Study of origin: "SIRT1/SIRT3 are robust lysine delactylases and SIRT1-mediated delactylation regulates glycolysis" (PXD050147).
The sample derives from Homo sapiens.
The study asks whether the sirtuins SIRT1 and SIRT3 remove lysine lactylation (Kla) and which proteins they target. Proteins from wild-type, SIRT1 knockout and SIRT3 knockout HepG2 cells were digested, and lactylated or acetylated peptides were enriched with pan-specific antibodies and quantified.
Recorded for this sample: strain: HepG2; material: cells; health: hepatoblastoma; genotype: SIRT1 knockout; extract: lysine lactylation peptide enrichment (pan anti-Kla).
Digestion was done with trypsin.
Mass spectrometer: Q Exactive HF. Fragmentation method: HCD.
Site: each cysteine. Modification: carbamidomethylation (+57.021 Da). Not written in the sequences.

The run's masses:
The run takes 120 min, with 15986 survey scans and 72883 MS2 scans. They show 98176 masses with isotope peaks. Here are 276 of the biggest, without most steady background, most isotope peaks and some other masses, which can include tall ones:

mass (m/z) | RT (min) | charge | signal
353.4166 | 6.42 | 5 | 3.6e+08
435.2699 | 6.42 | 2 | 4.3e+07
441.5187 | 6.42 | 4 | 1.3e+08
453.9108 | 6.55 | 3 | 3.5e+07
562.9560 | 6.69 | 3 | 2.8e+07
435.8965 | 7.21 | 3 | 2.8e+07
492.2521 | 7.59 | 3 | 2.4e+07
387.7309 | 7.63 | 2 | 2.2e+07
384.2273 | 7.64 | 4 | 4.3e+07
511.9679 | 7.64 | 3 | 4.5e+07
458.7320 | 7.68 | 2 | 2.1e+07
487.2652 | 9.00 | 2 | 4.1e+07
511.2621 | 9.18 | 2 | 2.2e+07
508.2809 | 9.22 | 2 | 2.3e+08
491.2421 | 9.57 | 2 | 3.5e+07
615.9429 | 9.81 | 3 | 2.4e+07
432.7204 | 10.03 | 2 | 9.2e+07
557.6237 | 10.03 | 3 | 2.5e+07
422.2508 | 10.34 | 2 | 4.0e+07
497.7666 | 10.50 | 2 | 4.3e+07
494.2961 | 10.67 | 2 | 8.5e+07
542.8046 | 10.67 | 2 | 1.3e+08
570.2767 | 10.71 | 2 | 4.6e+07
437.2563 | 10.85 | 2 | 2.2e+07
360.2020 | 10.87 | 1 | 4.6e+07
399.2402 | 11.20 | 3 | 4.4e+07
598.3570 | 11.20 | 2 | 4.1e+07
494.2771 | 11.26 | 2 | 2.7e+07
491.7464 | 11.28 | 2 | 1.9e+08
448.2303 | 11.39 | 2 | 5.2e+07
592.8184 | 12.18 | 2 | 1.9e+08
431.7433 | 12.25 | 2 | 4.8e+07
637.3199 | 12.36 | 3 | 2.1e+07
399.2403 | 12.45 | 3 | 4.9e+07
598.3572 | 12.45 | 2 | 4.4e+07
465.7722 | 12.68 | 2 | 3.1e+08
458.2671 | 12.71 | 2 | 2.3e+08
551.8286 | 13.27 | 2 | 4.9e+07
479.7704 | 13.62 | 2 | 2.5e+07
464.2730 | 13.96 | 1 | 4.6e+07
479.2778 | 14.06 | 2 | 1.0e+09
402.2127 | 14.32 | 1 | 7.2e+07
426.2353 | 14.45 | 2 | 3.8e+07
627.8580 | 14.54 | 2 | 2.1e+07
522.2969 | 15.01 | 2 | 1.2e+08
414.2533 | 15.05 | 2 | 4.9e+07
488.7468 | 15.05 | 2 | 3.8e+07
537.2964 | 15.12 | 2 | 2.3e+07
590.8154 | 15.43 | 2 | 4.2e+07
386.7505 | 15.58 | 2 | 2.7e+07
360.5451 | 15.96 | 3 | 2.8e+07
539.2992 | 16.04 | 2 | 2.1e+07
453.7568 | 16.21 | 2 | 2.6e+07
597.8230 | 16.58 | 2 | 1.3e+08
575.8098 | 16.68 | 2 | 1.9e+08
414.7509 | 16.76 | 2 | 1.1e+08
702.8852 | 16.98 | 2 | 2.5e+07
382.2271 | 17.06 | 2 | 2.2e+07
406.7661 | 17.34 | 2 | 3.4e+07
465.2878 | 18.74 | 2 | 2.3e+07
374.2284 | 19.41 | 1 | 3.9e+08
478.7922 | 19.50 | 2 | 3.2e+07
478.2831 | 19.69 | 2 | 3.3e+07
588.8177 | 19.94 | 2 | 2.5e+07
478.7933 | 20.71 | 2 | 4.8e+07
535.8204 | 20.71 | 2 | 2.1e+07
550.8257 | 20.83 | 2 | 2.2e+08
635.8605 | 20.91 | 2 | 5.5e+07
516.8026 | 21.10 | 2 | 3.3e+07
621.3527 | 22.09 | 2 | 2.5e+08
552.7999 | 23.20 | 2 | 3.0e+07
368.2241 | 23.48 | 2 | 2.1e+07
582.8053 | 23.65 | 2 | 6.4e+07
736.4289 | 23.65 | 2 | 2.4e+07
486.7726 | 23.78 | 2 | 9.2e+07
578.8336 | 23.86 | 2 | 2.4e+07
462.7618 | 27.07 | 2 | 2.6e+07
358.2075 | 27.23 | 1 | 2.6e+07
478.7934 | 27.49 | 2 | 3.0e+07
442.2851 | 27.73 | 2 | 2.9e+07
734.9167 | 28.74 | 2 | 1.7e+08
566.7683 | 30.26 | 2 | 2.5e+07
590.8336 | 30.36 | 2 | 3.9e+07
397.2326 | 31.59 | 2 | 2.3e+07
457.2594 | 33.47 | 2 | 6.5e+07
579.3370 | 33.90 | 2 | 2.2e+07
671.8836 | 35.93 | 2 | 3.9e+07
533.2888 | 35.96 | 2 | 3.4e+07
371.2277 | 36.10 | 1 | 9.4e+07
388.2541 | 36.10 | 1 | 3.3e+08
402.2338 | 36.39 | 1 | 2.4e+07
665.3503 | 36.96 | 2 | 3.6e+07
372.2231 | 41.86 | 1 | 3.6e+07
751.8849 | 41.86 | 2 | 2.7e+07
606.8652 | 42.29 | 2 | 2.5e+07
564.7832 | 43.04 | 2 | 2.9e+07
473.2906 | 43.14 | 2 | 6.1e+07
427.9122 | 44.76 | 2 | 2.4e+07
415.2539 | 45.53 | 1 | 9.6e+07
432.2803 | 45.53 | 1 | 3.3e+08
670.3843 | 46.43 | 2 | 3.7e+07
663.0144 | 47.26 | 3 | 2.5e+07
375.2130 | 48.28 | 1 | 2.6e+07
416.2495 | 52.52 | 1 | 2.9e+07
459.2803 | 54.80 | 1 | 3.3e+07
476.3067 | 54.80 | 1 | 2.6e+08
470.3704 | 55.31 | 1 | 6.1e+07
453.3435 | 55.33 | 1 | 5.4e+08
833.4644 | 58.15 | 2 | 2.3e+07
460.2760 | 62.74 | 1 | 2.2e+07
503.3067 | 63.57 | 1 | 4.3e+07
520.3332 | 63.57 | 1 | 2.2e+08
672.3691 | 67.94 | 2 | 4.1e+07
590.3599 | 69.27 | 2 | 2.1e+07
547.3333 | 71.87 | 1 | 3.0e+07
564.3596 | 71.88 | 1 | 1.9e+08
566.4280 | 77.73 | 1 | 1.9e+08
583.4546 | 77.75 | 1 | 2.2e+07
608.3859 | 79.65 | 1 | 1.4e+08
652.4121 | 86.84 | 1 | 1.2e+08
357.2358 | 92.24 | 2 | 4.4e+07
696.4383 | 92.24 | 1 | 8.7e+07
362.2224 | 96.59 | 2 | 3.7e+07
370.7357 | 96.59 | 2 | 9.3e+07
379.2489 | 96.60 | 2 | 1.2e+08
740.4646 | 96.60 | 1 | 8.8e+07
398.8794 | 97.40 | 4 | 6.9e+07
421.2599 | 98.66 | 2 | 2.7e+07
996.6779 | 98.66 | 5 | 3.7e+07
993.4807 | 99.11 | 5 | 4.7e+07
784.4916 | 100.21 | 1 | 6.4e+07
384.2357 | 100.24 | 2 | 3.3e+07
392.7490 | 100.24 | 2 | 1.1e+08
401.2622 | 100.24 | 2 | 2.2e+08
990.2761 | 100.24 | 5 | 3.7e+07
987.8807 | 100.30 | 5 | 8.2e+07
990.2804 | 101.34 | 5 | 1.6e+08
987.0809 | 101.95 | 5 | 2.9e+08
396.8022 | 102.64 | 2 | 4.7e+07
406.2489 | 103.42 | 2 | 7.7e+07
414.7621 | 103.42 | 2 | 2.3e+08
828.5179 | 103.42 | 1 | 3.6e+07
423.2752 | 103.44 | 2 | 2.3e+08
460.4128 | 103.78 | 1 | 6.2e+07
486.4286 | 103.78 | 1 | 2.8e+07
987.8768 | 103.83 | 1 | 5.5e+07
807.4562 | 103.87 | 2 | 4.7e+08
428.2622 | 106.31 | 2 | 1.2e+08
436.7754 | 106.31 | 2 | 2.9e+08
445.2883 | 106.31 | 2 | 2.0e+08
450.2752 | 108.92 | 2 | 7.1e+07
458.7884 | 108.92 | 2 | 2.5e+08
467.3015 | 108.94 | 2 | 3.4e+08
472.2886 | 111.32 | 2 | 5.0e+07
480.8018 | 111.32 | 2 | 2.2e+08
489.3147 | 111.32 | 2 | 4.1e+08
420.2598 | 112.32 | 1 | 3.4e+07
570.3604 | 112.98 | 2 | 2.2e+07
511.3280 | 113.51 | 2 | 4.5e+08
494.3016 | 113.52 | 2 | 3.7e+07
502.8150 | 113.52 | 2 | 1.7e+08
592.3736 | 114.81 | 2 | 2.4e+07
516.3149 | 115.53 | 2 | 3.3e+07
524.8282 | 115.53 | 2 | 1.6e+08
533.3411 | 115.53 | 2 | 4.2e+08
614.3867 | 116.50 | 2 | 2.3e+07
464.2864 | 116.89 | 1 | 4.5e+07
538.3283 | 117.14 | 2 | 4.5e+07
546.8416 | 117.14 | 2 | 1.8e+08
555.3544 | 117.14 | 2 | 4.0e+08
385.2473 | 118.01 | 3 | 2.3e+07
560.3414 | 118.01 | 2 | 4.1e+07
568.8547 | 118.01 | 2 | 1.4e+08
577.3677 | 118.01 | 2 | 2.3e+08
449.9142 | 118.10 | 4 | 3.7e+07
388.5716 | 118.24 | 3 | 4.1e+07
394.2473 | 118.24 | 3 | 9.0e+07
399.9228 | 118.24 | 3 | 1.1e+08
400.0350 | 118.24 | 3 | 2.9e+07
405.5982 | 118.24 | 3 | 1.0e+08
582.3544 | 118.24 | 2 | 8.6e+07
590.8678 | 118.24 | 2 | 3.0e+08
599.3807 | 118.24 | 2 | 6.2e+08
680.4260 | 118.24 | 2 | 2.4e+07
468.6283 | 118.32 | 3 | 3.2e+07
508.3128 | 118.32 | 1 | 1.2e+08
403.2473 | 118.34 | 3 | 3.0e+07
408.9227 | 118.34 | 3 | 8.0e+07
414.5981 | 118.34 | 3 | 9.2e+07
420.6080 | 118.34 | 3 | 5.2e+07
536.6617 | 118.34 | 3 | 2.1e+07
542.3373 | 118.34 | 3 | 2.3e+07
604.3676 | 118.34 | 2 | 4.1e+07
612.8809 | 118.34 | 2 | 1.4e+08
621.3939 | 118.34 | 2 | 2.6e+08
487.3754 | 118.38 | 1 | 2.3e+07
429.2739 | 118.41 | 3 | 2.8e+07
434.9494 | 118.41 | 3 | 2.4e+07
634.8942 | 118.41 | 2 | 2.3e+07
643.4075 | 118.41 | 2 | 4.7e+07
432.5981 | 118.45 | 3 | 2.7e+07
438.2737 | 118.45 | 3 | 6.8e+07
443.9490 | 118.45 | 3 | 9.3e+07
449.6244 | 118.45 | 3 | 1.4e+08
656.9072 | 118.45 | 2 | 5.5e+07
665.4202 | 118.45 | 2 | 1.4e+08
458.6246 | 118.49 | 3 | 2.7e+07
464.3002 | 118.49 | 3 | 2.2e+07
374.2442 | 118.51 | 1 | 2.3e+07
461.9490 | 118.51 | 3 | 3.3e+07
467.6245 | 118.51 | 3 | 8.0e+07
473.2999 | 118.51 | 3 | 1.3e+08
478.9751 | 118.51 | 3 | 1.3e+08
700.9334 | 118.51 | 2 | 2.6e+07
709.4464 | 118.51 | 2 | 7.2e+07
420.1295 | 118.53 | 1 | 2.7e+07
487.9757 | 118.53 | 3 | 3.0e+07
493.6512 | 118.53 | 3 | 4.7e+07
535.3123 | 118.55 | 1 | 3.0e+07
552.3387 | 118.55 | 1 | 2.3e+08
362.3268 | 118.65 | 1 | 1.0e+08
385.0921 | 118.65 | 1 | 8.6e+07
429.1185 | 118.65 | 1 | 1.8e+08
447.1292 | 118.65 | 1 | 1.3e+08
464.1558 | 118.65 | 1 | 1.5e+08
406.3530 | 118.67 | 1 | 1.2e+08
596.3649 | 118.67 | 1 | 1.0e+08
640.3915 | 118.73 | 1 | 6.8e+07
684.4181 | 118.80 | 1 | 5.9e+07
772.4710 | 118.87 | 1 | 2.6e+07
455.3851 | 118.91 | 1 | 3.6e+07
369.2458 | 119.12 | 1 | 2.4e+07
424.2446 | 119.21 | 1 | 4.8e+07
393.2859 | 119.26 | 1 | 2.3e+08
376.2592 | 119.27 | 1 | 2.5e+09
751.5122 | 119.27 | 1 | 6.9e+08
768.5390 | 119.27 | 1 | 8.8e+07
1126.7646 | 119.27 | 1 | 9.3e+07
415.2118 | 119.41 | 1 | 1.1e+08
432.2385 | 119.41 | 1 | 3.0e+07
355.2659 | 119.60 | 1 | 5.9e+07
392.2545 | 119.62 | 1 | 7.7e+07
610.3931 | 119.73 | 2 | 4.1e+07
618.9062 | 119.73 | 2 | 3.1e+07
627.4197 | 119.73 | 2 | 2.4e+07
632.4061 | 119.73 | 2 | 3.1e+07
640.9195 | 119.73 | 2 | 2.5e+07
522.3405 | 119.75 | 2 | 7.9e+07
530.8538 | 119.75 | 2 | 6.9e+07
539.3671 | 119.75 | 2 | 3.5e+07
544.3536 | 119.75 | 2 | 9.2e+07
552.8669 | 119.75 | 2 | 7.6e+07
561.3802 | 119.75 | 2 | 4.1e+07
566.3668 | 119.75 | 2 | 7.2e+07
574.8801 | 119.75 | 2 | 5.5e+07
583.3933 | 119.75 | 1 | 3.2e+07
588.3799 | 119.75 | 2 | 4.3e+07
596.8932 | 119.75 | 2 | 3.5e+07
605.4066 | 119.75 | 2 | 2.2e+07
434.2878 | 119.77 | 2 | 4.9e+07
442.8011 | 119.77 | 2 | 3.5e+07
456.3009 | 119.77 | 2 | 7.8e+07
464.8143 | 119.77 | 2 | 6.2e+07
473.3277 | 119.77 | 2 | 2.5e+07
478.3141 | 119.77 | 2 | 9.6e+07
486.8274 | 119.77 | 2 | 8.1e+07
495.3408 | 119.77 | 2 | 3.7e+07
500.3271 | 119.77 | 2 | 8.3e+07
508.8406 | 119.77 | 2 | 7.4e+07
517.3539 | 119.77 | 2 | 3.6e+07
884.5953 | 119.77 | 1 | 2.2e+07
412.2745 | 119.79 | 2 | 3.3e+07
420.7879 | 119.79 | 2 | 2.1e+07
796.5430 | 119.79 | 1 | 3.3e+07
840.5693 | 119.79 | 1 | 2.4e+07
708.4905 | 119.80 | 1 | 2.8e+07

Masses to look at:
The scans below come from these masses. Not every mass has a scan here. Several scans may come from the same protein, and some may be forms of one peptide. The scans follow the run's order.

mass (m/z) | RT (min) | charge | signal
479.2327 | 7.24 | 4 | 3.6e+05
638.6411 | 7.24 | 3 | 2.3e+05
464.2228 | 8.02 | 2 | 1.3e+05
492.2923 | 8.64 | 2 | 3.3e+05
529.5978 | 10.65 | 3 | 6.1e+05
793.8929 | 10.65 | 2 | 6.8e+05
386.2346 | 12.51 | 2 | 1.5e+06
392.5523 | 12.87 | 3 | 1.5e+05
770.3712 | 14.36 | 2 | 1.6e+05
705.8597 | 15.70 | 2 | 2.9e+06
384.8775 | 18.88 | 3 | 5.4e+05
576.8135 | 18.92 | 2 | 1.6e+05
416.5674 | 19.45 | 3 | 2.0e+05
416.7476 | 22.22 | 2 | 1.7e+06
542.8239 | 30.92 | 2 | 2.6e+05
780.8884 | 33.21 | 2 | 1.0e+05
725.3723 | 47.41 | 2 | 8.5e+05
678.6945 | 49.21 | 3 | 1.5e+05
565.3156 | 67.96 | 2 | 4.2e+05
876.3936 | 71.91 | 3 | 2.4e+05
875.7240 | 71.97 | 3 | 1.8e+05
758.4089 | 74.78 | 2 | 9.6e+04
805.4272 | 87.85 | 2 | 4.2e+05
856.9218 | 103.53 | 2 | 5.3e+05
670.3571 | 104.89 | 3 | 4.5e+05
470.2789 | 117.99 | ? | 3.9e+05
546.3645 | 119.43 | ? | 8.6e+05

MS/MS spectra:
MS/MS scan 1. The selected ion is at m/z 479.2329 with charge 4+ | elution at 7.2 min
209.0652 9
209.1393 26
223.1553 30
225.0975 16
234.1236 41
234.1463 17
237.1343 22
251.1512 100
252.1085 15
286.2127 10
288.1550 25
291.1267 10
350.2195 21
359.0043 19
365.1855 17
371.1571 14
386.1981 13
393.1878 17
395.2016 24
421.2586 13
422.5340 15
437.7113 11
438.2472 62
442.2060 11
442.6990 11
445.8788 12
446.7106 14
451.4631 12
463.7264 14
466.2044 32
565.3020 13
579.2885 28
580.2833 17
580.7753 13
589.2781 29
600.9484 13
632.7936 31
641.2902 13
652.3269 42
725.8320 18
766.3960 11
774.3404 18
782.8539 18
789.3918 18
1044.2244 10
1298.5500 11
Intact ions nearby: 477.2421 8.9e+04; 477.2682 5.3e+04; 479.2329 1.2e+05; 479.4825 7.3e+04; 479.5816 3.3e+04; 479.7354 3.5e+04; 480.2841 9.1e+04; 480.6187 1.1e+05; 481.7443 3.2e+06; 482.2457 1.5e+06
Sequence: LHVNDASHNHHSK(+72.02)MSK - very likely, 90%
Source protein: Cyclin-T2 (CCNT2, O60583)
Matched peaks: 251.1512 (b2) | 652.3269 (y5) | 466.2044 (internal HVND) | 632.7936 (y10++) | 223.1553 (a2) | 589.2781 (y9++) | 579.2885 (b5) | 209.1393 (internal HV-CO) | 288.1550 (internal SK(+72.02)) | 395.2016 (y6++) | 237.1343 (internal HV) | 350.2195 (b3) | 774.3404 (y13-NH3++) | 782.8539 (y13++) | 725.8320 (y12++) | 789.3918 (y6) | 365.1855 (y3) | 393.1878 (y9+++) | 580.2833 (y9-H2O++) | 234.1463 (y2) | 225.0975 (internal SH) | 252.1085 (internal HN) | 463.7264 (y7++) | 600.9484 (y15+++) | 565.3020 (y4) | 386.1981 (y6-H2O++) | 580.7753 (y9-NH3++) | 445.8788 (y11+++) | 437.7113 (b8++)

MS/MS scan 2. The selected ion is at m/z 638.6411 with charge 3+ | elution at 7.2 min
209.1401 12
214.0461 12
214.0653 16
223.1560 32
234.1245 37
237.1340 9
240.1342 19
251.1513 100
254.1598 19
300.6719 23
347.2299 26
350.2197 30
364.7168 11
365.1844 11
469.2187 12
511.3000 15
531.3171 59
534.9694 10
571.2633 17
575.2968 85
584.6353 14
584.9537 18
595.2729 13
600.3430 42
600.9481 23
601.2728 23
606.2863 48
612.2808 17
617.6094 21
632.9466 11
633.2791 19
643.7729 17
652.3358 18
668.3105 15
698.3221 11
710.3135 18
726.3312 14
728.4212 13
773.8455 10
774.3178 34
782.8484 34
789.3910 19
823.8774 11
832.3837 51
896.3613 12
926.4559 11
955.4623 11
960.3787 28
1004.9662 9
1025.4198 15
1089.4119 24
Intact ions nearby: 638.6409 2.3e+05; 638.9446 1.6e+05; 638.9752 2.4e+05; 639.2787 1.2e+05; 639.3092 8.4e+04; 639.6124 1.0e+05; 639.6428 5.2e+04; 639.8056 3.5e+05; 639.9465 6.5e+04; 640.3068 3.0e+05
Sequence: LHVNDASHNHHSK(+72.02)MSK - toss-up, 40%
Source protein: Cyclin-T2 (CCNT2, O60583), if the peptide is right
Matched peaks: 251.1513 (b2) | 832.3837 (y14++) | 782.8484 (y13++) | 223.1560 (a2) | 350.2197 (b3) | 600.9481 (y15+++) | 789.3910 (y6) | 652.3358 (y5) | 668.3105 (y11++) | 365.1844 (y3) | 823.8774 (y14-NH3++) | 926.4559 (y7) | 773.8455 (y13-H2O++)

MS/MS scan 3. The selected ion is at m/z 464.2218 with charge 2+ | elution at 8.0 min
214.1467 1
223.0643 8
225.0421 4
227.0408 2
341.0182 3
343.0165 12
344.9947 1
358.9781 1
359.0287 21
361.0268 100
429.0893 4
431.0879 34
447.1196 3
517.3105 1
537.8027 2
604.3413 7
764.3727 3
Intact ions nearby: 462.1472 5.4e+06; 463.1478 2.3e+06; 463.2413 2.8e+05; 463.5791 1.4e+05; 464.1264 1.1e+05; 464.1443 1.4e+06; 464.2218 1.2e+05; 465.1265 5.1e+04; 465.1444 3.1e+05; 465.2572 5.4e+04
Sequence: YCSAK(+72.02)AR - toss-up, 40%
Source protein: Chitinase domain-containing protein 1 (CHID1, Q9BWS9) (or a close relative), if the peptide is right
Matched peaks: 604.3413 (y5) | 764.3727 (y6) | 517.3105 (y4)

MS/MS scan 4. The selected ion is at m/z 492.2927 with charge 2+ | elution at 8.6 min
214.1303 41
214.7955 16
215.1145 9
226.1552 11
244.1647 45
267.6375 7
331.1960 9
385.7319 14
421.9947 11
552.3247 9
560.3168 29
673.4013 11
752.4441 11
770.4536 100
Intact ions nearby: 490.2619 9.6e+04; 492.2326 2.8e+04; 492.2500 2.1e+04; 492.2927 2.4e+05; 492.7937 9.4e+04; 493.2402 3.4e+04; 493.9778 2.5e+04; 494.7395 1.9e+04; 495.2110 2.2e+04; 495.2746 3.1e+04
Sequence: GRPIAGK(+72.02)GR - very likely, 90%
Source protein: Copper chaperone for superoxide dismutase (CCS, O14618)
Matched peaks: 770.4536 (y7) | 214.1303 (b2) | 560.3168 (y5) | 385.7319 (y7++) | 752.4441 (b7) | 673.4013 (y6) | 552.3247 (b6) | 215.1145 (y2-NH3)

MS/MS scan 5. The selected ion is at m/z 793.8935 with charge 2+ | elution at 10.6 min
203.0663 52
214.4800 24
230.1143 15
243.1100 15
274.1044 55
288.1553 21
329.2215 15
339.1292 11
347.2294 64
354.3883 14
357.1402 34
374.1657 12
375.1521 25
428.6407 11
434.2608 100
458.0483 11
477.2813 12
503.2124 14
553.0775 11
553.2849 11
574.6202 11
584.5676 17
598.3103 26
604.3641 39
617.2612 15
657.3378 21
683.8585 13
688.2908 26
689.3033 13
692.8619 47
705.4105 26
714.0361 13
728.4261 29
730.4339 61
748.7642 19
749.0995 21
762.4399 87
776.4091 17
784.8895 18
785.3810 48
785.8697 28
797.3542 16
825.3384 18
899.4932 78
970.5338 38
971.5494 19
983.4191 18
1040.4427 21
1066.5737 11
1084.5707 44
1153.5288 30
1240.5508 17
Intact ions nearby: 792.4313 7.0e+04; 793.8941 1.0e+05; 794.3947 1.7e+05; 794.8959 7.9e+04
Sequence: SDATQNAHGTGISK(+72.02)K - very likely, 85%
Source protein: Forkhead box protein J3 (FOXJ3, Q9UPW0)
Matched peaks: 434.2608 (y3) | 762.4399 (y7) | 899.4932 (y8) | 347.2294 (y2) | 274.1044 (b3) | 203.0663 (b2) | 785.3810 (parent-NH3++) | 692.8619 (y13++) | 1084.5707 (y10) | 604.3641 (y5) | 970.5338 (y9) | 357.1402 (b4-H2O) | 1153.5288 (b12) | 705.4105 (y6) | 598.3103 (y11-NH3++) | 688.2908 (b7) | 375.1521 (b4) | 1040.4427 (b11) | 657.3378 (y12++) | 288.1553 (internal SK(+72.02)) | 983.4191 (b10) | 825.3384 (b8) | 784.8895 (parent-H2O++) | 1240.5508 (b13) | 797.3542 (a8) | 243.1100 (internal QN) | 329.2215 (y2-H2O) | 617.2612 (b6) | 230.1143 (internal TQ) | 503.2124 (b5) | 683.8585 (y13-H2O++) | 1066.5737 (y10-H2O)

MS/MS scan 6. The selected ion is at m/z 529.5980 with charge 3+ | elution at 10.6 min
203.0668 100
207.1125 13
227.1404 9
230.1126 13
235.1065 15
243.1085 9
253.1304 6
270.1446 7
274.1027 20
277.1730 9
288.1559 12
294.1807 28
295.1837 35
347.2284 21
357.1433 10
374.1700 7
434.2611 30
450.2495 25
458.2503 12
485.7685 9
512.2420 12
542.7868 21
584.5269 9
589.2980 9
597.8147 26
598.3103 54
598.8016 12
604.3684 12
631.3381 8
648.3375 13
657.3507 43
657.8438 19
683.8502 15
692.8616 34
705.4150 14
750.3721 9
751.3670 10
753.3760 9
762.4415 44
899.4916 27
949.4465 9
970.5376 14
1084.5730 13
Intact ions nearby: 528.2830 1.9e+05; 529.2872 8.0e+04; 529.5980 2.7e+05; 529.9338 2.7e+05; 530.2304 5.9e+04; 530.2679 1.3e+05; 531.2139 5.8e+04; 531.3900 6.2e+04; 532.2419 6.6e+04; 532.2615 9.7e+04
Same neutral mass as scan 5, in a different charge state and at about the same time. The peaks in common include scan 5's y5, y6, y7, y8, y9, y10, y12++ and y13++.
Sequence: SDATQNAHGTGISK(+72.02)K - very likely, 90%
Source protein: Forkhead box protein J3 (FOXJ3, Q9UPW0)
Matched peaks: 203.0668 (b2) | 598.3103 (y11-NH3++) | 762.4415 (y7) | 657.3507 (y12++) | 692.8616 (y13++) | 434.2611 (y3) | 899.4916 (y8) | 597.8147 (y11-H2O++) | 450.2495 (y8++) | 542.7868 (y10++) | 347.2284 (y2) | 274.1027 (b3) | 683.8502 (y13-H2O++) | 970.5376 (y9) | 705.4150 (y6) | 648.3375 (y12-H2O++) | 230.1126 (internal TQ) | 1084.5730 (y10) | 288.1559 (internal SK(+72.02)) | 604.3684 (y5) | 357.1433 (b4-H2O) | 750.3721 (y14++) | 243.1085 (internal QN) | 485.7685 (y9++) | 270.1446 (internal SK(+72.02)-H2O)

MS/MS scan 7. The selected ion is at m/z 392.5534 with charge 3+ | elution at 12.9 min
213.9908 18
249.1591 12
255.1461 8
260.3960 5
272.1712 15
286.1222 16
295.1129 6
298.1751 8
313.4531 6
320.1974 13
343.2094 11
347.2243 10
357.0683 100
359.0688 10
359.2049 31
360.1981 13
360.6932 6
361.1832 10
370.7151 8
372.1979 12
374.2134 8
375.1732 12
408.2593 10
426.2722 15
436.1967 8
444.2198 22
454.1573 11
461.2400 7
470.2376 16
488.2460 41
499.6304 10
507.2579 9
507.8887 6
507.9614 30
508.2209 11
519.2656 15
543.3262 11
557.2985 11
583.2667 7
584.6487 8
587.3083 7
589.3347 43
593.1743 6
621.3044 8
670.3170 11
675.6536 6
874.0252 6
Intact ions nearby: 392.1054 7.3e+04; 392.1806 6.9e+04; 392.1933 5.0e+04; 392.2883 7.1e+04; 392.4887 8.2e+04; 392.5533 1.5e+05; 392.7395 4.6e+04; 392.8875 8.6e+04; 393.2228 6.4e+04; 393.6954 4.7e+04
Sequence: K(+72.02)PKYVESPR - likely, 80%; else KPK(+72.02)YVESPR - long shot, 10%
Same sequence; the site is what is uncertain.
Source protein: Protein TANC1 (TANC1, Q9C0D5)
Matched peaks (first sequence): 589.3347 (b4) | 488.2460 (y4) | 359.2049 (y3) | 470.2376 (y4-H2O) | 426.2722 (b3) | 272.1712 (y2) | 408.2593 (b3-H2O) | 255.1461 (y2-NH3) | 298.1751 (b2) | 587.3083 (y5)

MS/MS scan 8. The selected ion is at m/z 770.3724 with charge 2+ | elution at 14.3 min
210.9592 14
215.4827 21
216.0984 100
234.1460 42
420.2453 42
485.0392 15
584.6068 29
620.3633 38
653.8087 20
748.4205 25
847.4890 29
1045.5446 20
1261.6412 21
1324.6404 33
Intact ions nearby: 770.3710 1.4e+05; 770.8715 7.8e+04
Sequence: SQNTDM(+15.99)VQK(+72.02)SVSK - very likely, 90%
Source protein: Clathrin interactor 1 (CLINT1, Q14677)
Matched peaks: 216.0984 (b2) | 420.2453 (y4) | 234.1460 (y2) | 620.3633 (y5) | 1324.6404 (y11) | 847.4890 (y7) | 748.4205 (y6) | 653.8087 (b11++)

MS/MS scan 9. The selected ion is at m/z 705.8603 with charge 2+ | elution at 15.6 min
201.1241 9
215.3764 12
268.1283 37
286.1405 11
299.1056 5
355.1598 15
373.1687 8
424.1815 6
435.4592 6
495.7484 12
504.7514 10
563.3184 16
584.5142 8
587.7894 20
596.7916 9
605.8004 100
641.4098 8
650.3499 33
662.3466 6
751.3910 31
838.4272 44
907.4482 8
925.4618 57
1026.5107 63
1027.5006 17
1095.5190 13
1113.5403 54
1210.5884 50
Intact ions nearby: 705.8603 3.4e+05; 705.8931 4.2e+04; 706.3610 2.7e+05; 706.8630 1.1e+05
Sequence: SLPSTSSTSSTK(+72.02)R - very likely, 85%
Source protein: Nuclear factor 1 A-type (NFIA, Q12857)
Matched peaks: 605.8004 (y11++) | 1026.5107 (y9) | 925.4618 (y8) | 1113.5403 (y10) | 1210.5884 (y11) | 838.4272 (y7) | 268.1283 (internal PST-H2O) | 650.3499 (y5) | 751.3910 (y6) | 563.3184 (y4) | 1095.5190 (y10-H2O) | 286.1405 (internal PST) | 504.7514 (y9-H2O++) | 596.7916 (y11-H2O++) | 201.1241 (b2) | 907.4482 (y8-H2O) | 662.3466 (y12++)

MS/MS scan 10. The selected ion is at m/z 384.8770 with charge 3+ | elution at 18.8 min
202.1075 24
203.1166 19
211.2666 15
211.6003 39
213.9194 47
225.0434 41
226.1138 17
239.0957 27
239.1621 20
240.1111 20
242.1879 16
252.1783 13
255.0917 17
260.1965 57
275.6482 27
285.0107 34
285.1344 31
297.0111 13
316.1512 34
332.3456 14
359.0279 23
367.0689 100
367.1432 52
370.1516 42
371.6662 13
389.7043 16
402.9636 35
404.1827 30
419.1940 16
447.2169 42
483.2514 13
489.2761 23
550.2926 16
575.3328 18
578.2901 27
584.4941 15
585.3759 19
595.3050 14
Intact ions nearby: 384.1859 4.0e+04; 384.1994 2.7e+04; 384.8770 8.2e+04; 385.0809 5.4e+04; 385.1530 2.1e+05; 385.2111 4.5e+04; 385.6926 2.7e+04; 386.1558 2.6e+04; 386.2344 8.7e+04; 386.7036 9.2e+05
Sequence: HFHGVK(+72.02)DIK - very likely, 90%
Source protein: Cilia- and flagella-associated protein 298 (CFAP298, P57076)
Matched peaks: 260.1965 (y2) | 447.2169 (b7++) | 211.6003 (b3++) | 285.1344 (b2) | 404.1827 (b3-H2O) | 240.1111 (b4++) | 242.1879 (y2-H2O) | 389.7043 (b6++)

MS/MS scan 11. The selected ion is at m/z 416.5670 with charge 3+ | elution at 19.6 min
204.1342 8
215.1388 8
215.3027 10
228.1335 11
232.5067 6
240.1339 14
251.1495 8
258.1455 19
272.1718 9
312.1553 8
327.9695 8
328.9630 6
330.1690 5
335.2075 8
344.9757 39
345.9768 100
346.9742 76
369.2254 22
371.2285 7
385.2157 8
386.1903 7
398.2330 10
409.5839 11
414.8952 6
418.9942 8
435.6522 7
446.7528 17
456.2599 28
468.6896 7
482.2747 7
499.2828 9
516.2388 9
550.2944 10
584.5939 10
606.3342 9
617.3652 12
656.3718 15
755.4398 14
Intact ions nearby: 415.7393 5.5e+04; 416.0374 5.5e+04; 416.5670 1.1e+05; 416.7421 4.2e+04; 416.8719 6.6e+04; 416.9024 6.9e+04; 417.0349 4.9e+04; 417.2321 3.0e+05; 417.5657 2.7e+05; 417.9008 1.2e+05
Sequence: NQIHVK(+72.02)SPPR - likely, 75%
Source protein: COP9 signalosome complex subunit 1 (GPS1, Q13098), if the peptide is right
Matched peaks: 456.2599 (y4) | 369.2254 (y3) | 446.7528 (y7++) | 656.3718 (y5) | 755.4398 (y6) | 272.1718 (y2)

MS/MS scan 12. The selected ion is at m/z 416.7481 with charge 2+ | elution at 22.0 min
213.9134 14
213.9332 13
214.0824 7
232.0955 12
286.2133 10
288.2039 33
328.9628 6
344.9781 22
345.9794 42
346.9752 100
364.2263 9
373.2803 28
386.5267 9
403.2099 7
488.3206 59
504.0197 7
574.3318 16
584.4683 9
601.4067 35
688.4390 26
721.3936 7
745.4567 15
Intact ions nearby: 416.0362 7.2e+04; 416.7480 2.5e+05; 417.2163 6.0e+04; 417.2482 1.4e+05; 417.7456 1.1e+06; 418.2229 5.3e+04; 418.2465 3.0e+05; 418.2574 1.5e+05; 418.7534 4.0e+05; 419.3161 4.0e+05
Sequence: SGSLK(+72.02)LR - very likely, 90%
Source protein: Cyclin-T2 (CCNT2, O60583)
Matched peaks: 488.3206 (y3) | 601.4067 (y4) | 288.2039 (y2) | 688.4390 (y5) | 745.4567 (y6) | 232.0955 (b3) | 364.2263 (y6-H2O++) | 214.0824 (b3-H2O)

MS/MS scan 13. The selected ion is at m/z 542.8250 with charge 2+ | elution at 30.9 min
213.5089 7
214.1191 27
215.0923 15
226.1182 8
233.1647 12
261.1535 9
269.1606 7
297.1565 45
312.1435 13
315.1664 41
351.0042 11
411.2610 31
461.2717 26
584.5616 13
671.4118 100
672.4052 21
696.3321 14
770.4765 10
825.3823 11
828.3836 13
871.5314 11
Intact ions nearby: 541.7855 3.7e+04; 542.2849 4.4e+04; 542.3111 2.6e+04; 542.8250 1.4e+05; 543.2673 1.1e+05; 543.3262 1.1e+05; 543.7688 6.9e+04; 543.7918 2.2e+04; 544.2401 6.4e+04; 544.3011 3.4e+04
Sequence: VNTVPLK(+72.02)NK - very likely, 90%
Source protein: TBC1 domain family member 22B (TBC1D22B, Q9NU19)
Matched peaks: 671.4118 (y5) | 297.1565 (b3-H2O) | 315.1664 (b3) | 411.2610 (internal PLK(+72.02)) | 214.1191 (b2) | 461.2717 (y3) | 871.5314 (y7) | 770.4765 (y6) | 261.1535 (y2)

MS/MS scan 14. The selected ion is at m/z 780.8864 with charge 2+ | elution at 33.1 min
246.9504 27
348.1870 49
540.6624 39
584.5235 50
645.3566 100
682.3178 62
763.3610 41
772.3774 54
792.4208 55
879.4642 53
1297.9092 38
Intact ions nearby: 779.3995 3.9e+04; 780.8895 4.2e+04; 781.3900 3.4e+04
Sequence: ESGASHLSFPK(+72.02)NSK - toss-up, 40%
Source protein: BUD13 homolog (BUD13, Q9BRD0), if the peptide is right
Matched peaks: 645.3566 (y5) | 682.3178 (b7) | 792.4208 (y6) | 772.3774 (parent-NH3++) | 879.4642 (y7) | 348.1870 (y3)

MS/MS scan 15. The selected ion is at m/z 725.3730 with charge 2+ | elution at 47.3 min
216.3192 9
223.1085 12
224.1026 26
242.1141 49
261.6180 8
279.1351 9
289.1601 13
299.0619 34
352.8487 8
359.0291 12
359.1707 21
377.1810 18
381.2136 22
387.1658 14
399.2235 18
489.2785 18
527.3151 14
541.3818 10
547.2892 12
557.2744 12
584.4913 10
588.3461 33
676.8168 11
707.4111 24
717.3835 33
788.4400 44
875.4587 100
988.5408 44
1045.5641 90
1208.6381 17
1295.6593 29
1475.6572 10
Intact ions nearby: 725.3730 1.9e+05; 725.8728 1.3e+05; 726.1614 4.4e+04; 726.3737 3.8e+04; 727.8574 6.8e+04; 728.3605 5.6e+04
Sequence: GPSYGLSREVQEK - near certain, 99%
Source protein: Transgelin-3 (TAGLN3, Q9UI15)
Matched peaks: 875.4587 (y7) | 1045.5641 (y9) | 242.1141 (b3) | 988.5408 (y8) | 1295.6593 (y11) | 224.1026 (b3-H2O) | 1208.6381 (y10) | 387.1658 (b4-H2O) | 557.2744 (b6-H2O)

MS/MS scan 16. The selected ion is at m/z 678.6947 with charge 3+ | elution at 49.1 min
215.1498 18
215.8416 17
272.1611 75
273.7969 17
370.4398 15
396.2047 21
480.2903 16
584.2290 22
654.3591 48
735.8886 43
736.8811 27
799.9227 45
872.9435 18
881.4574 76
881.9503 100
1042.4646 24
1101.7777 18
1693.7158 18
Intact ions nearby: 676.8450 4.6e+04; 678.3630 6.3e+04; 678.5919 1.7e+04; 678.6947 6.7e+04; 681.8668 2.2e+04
Sequence: AK(+72.02)YQYGGLNSGRPVTPPR isolated at M+1 - toss-up, 40%
Source protein: Serine/threonine-protein phosphatase PP1-beta catalytic subunit (PPP1CB, P62140), if the peptide is right
Matched peaks: 881.4574 (b16++) | 272.1611 (b2) | 654.3591 (y13++) | 799.9227 (y15++) | 735.8886 (y14++) | 872.9435 (b16-NH3++)

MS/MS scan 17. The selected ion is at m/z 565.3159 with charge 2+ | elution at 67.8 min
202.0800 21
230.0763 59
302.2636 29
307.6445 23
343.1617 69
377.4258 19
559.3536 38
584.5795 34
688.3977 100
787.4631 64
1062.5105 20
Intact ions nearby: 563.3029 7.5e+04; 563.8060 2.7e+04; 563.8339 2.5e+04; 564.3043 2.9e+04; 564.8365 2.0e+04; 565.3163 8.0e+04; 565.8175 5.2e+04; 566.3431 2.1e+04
Sequence: NDLVEALK(+72.02)R - likely, 75%
Source protein: F-actin-capping protein subunit beta (CAPZB, P47756), if the peptide is right
Matched peaks: 688.3977 (y5) | 343.1617 (b3) | 787.4631 (y6) | 230.0763 (b2) | 559.3536 (y4) | 202.0800 (a2)

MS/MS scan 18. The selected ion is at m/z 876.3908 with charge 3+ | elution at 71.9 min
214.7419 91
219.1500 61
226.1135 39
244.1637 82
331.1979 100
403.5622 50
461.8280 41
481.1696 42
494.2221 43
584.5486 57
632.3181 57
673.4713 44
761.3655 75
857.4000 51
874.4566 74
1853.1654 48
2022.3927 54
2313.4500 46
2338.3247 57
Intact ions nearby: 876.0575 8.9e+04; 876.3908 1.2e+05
Sequence: SK(+72.02)DHFGLEGDEESTM(+15.99)LEDSVSPK isolated at M+2 - toss-up, 40%
Source protein: Talin-1 (TLN1, Q9Y490), if the peptide is right
Matched peaks: 331.1979 (y3) | 244.1637 (y2) | 761.3655 (y7) | 874.4566 (y8) | 632.3181 (y6) | 857.4000 (b7)

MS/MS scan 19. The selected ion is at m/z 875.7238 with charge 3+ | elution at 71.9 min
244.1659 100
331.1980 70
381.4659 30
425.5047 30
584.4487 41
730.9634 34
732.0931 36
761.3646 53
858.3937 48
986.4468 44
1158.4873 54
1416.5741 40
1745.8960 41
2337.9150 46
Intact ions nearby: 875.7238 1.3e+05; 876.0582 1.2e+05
Sequence: SK(+72.02)DHFGLEGDEESTM(+15.99)LEDSVSPK - toss-up, 40%
Source protein: Talin-1 (TLN1, Q9Y490), if the peptide is right
Matched peaks: 244.1659 (y2) | 331.1980 (y3) | 1158.4873 (b10) | 761.3646 (y7) | 986.4468 (b8) | 1416.5741 (b12)

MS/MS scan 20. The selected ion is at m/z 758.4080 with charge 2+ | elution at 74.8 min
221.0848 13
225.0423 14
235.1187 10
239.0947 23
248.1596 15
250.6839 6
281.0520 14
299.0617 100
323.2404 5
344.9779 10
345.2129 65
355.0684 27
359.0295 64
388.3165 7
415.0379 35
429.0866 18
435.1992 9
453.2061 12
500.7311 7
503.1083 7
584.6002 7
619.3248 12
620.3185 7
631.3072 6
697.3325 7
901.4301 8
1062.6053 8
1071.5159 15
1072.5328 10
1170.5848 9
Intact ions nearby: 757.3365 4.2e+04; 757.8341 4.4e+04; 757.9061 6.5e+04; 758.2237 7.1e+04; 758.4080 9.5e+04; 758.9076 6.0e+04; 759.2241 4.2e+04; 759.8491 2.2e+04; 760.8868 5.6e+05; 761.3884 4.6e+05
Sequence: K(+72.02)DHPFGFVAVPTK isolated at M+1 - very likely, 90%
Source protein: SUMO-conjugating enzyme UBC9 (UBE2I, P63279)
Matched peaks: 345.2129 (y3) | 1071.5159 (b9) | 248.1596 (y2) | 453.2061 (b3) | 619.3248 (internal PFGFVA) | 435.1992 (b3-H2O) | 1170.5848 (b10) | 1062.6053 (y10) | 901.4301 (b7) | 697.3325 (b5)

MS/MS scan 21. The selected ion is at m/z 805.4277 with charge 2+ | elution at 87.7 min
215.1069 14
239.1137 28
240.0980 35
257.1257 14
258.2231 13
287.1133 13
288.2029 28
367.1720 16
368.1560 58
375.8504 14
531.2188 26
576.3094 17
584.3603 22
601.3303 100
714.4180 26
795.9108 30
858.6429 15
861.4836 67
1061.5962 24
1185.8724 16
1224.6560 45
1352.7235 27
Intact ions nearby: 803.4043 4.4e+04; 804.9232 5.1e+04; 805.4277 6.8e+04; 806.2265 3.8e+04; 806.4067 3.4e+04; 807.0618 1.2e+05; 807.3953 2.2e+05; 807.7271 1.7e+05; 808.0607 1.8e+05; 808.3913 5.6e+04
Sequence: QQQYK(+72.02)FLPSELR isolated at M+1 - very likely, 90%
Source protein: Talin-1 (TLN1, Q9Y490)
Matched peaks: 601.3303 (y5) | 861.4836 (y7) | 368.1560 (b3-NH3) | 1224.6560 (y9) | 240.0980 (b2-NH3) | 795.9108 (parent-H2O++) | 288.2029 (y2) | 239.1137 (b2-H2O) | 1352.7235 (y10) | 714.4180 (y6) | 531.2188 (b4-NH3) | 1061.5962 (y8) | 367.1720 (b3-H2O) | 257.1257 (b2)

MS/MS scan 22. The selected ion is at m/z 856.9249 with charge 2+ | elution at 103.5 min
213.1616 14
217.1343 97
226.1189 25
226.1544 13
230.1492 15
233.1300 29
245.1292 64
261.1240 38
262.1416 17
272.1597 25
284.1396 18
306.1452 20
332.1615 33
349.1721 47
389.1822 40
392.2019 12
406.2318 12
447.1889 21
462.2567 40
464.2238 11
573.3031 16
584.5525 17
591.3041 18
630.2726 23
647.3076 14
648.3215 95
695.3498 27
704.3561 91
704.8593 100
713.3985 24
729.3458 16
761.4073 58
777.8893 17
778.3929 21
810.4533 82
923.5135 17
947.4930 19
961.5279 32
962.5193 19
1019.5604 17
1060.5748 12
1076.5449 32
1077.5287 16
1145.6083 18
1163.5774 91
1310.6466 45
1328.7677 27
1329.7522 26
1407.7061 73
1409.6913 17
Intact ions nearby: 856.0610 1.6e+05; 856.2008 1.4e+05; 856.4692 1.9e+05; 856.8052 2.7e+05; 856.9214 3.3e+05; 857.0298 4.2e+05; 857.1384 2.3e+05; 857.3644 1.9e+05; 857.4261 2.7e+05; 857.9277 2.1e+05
Sequence: SAFPFSDK(+72.02)LGELSDK - very likely, 90%
Source protein: Clathrin interactor 1 (CLINT1, Q14677)
Matched peaks: 704.8593 (y12++ isotope) | 217.1343 (internal FP-CO) | 648.3215 (y6) | 704.3561 (y12++) | 1163.5774 (y10) | 1407.7061 (y12) | 245.1292 (internal FP) | 761.4073 (y7) | 349.1721 (y3) | 1310.6466 (y11) | 462.2567 (y4) | 332.1615 (internal PFS) | 1076.5449 (y9) | 961.5279 (y8) | 695.3498 (y12-H2O++) | 447.1889 (internal PFSD) | 778.3929 (y13++ isotope) | 306.1452 (b3) | 591.3041 (y5) | 777.8893 (y13++) | 262.1416 (y2) | 647.3076 (y11-NH3++)

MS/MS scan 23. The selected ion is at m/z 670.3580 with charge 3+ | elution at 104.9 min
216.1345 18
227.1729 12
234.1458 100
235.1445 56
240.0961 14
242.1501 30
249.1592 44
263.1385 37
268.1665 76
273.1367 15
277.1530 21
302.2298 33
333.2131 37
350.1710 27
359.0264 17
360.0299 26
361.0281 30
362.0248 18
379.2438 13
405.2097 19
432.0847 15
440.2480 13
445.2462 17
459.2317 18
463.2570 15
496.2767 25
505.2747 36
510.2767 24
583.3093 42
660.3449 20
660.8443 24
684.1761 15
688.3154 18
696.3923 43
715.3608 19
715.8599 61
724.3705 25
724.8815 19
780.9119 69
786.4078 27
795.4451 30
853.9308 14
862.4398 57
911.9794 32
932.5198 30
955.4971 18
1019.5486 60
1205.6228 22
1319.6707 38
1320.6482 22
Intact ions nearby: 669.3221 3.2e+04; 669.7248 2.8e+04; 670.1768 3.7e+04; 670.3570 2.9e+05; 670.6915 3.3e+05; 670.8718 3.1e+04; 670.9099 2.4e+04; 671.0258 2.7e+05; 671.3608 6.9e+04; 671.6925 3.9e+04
Sequence: VSVYLQNWSHVLSYVSK - near certain, 99%
Source protein: COP9 signalosome complex subunit 1 (GPS1, Q13098)
Matched peaks: 234.1458 (y2) | 268.1665 (b3-H2O) | 780.9119 (y13++) | 715.8599 (y12-NH3++) | 1019.5486 (y9) | 862.4398 (y14++) | 235.1445 (internal VY-CO) | 249.1592 (internal YL-CO) | 696.3923 (y6) | 583.3093 (y5) | 1319.6707 (y11) | 263.1385 (internal VY) | 333.2131 (y3) | 911.9794 (y15++) | 242.1501 (internal LQ) | 932.5198 (y8) | 786.4078 (b7-H2O) | 350.1710 (internal SVY) | 724.3705 (y12++) | 496.2767 (y4) | 510.2767 (y9++) | 660.8443 (y11++ isotope) | 1205.6228 (y10) | 277.1530 (internal YL) | 660.3449 (y11++) | 715.3608 (y12-H2O++) | 955.4971 (y16++) | 216.1345 (y2-H2O) | 463.2570 (internal SVYL) | 853.9308 (y14-NH3++)

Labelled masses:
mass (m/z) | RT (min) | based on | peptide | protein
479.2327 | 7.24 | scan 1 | LHVNDASHNHHSK(+72.02)MSK | CCNT2
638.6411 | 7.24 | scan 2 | LHVNDASHNHHSK(+72.02)MSK (only a guess) | CCNT2, if the peptide is right
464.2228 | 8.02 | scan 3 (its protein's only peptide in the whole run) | YCSAK(+72.02)AR (only a guess) | CHID1 (or a close relative), if the peptide is right (rests on one peptide)
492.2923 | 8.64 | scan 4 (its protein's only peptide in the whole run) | GRPIAGK(+72.02)GR | CCS (rests on one peptide)
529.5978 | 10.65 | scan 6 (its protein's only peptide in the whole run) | SDATQNAHGTGISK(+72.02)K | FOXJ3 (rests on one peptide)
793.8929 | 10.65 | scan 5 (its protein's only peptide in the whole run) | SDATQNAHGTGISK(+72.02)K | FOXJ3 (rests on one peptide)
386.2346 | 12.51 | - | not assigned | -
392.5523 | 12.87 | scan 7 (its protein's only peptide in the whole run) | K(+72.02)PKYVESPR (site uncertain) | TANC1 (rests on one peptide)
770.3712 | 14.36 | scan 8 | SQNTDM(+15.99)VQK(+72.02)SVSK | CLINT1
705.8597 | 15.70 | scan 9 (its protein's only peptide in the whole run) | SLPSTSSTSSTK(+72.02)R | NFIA (rests on one peptide)
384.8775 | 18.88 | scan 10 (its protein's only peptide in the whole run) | HFHGVK(+72.02)DIK | CFAP298 (rests on one peptide)
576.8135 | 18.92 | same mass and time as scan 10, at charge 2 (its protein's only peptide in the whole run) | HFHGVK(+72.02)DIK | CFAP298 (rests on one peptide)
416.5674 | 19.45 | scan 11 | NQIHVK(+72.02)SPPR (uncertain) | GPS1, if the peptide is right
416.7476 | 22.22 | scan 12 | SGSLK(+72.02)LR | CCNT2
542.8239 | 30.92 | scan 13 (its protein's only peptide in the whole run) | VNTVPLK(+72.02)NK | TBC1D22B (rests on one peptide)
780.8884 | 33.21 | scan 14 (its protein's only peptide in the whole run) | ESGASHLSFPK(+72.02)NSK (only a guess) | BUD13, if the peptide is right (rests on one peptide)
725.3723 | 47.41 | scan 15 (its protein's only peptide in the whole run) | GPSYGLSREVQEK | TAGLN3 (rests on one peptide)
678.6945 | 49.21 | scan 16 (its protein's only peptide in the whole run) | AK(+72.02)YQYGGLNSGRPVTPPR isolated at M+1 (only a guess) | PPP1CB, if the peptide is right (rests on one peptide)
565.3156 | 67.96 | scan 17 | NDLVEALK(+72.02)R (uncertain) | CAPZB, if the peptide is right
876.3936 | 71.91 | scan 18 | SK(+72.02)DHFGLEGDEESTM(+15.99)LEDSVSPK isolated at M+2 (only a guess) | TLN1, if the peptide is right
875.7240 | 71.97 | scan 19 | SK(+72.02)DHFGLEGDEESTM(+15.99)LEDSVSPK (only a guess) | TLN1, if the peptide is right
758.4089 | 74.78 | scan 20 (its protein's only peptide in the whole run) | K(+72.02)DHPFGFVAVPTK isolated at M+1 | UBE2I (rests on one peptide)
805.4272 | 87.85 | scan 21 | QQQYK(+72.02)FLPSELR isolated at M+1 | TLN1
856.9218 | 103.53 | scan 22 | SAFPFSDK(+72.02)LGELSDK | CLINT1
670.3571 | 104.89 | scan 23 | VSVYLQNWSHVLSYVSK | GPS1
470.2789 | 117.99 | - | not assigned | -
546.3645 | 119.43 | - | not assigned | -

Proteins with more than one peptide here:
- Scans 1 and 12: 2 peptides of Cyclin-T2 (CCNT2, O60583). These scans cover residues 502-508 and 621-636 of its 730 residues. Scan 2 may belong here too.
- Scans 8 and 22: 2 peptides of Clathrin interactor 1 (CLINT1, Q14677). These scans cover residues 193-207 and 459-471 of its 625 residues.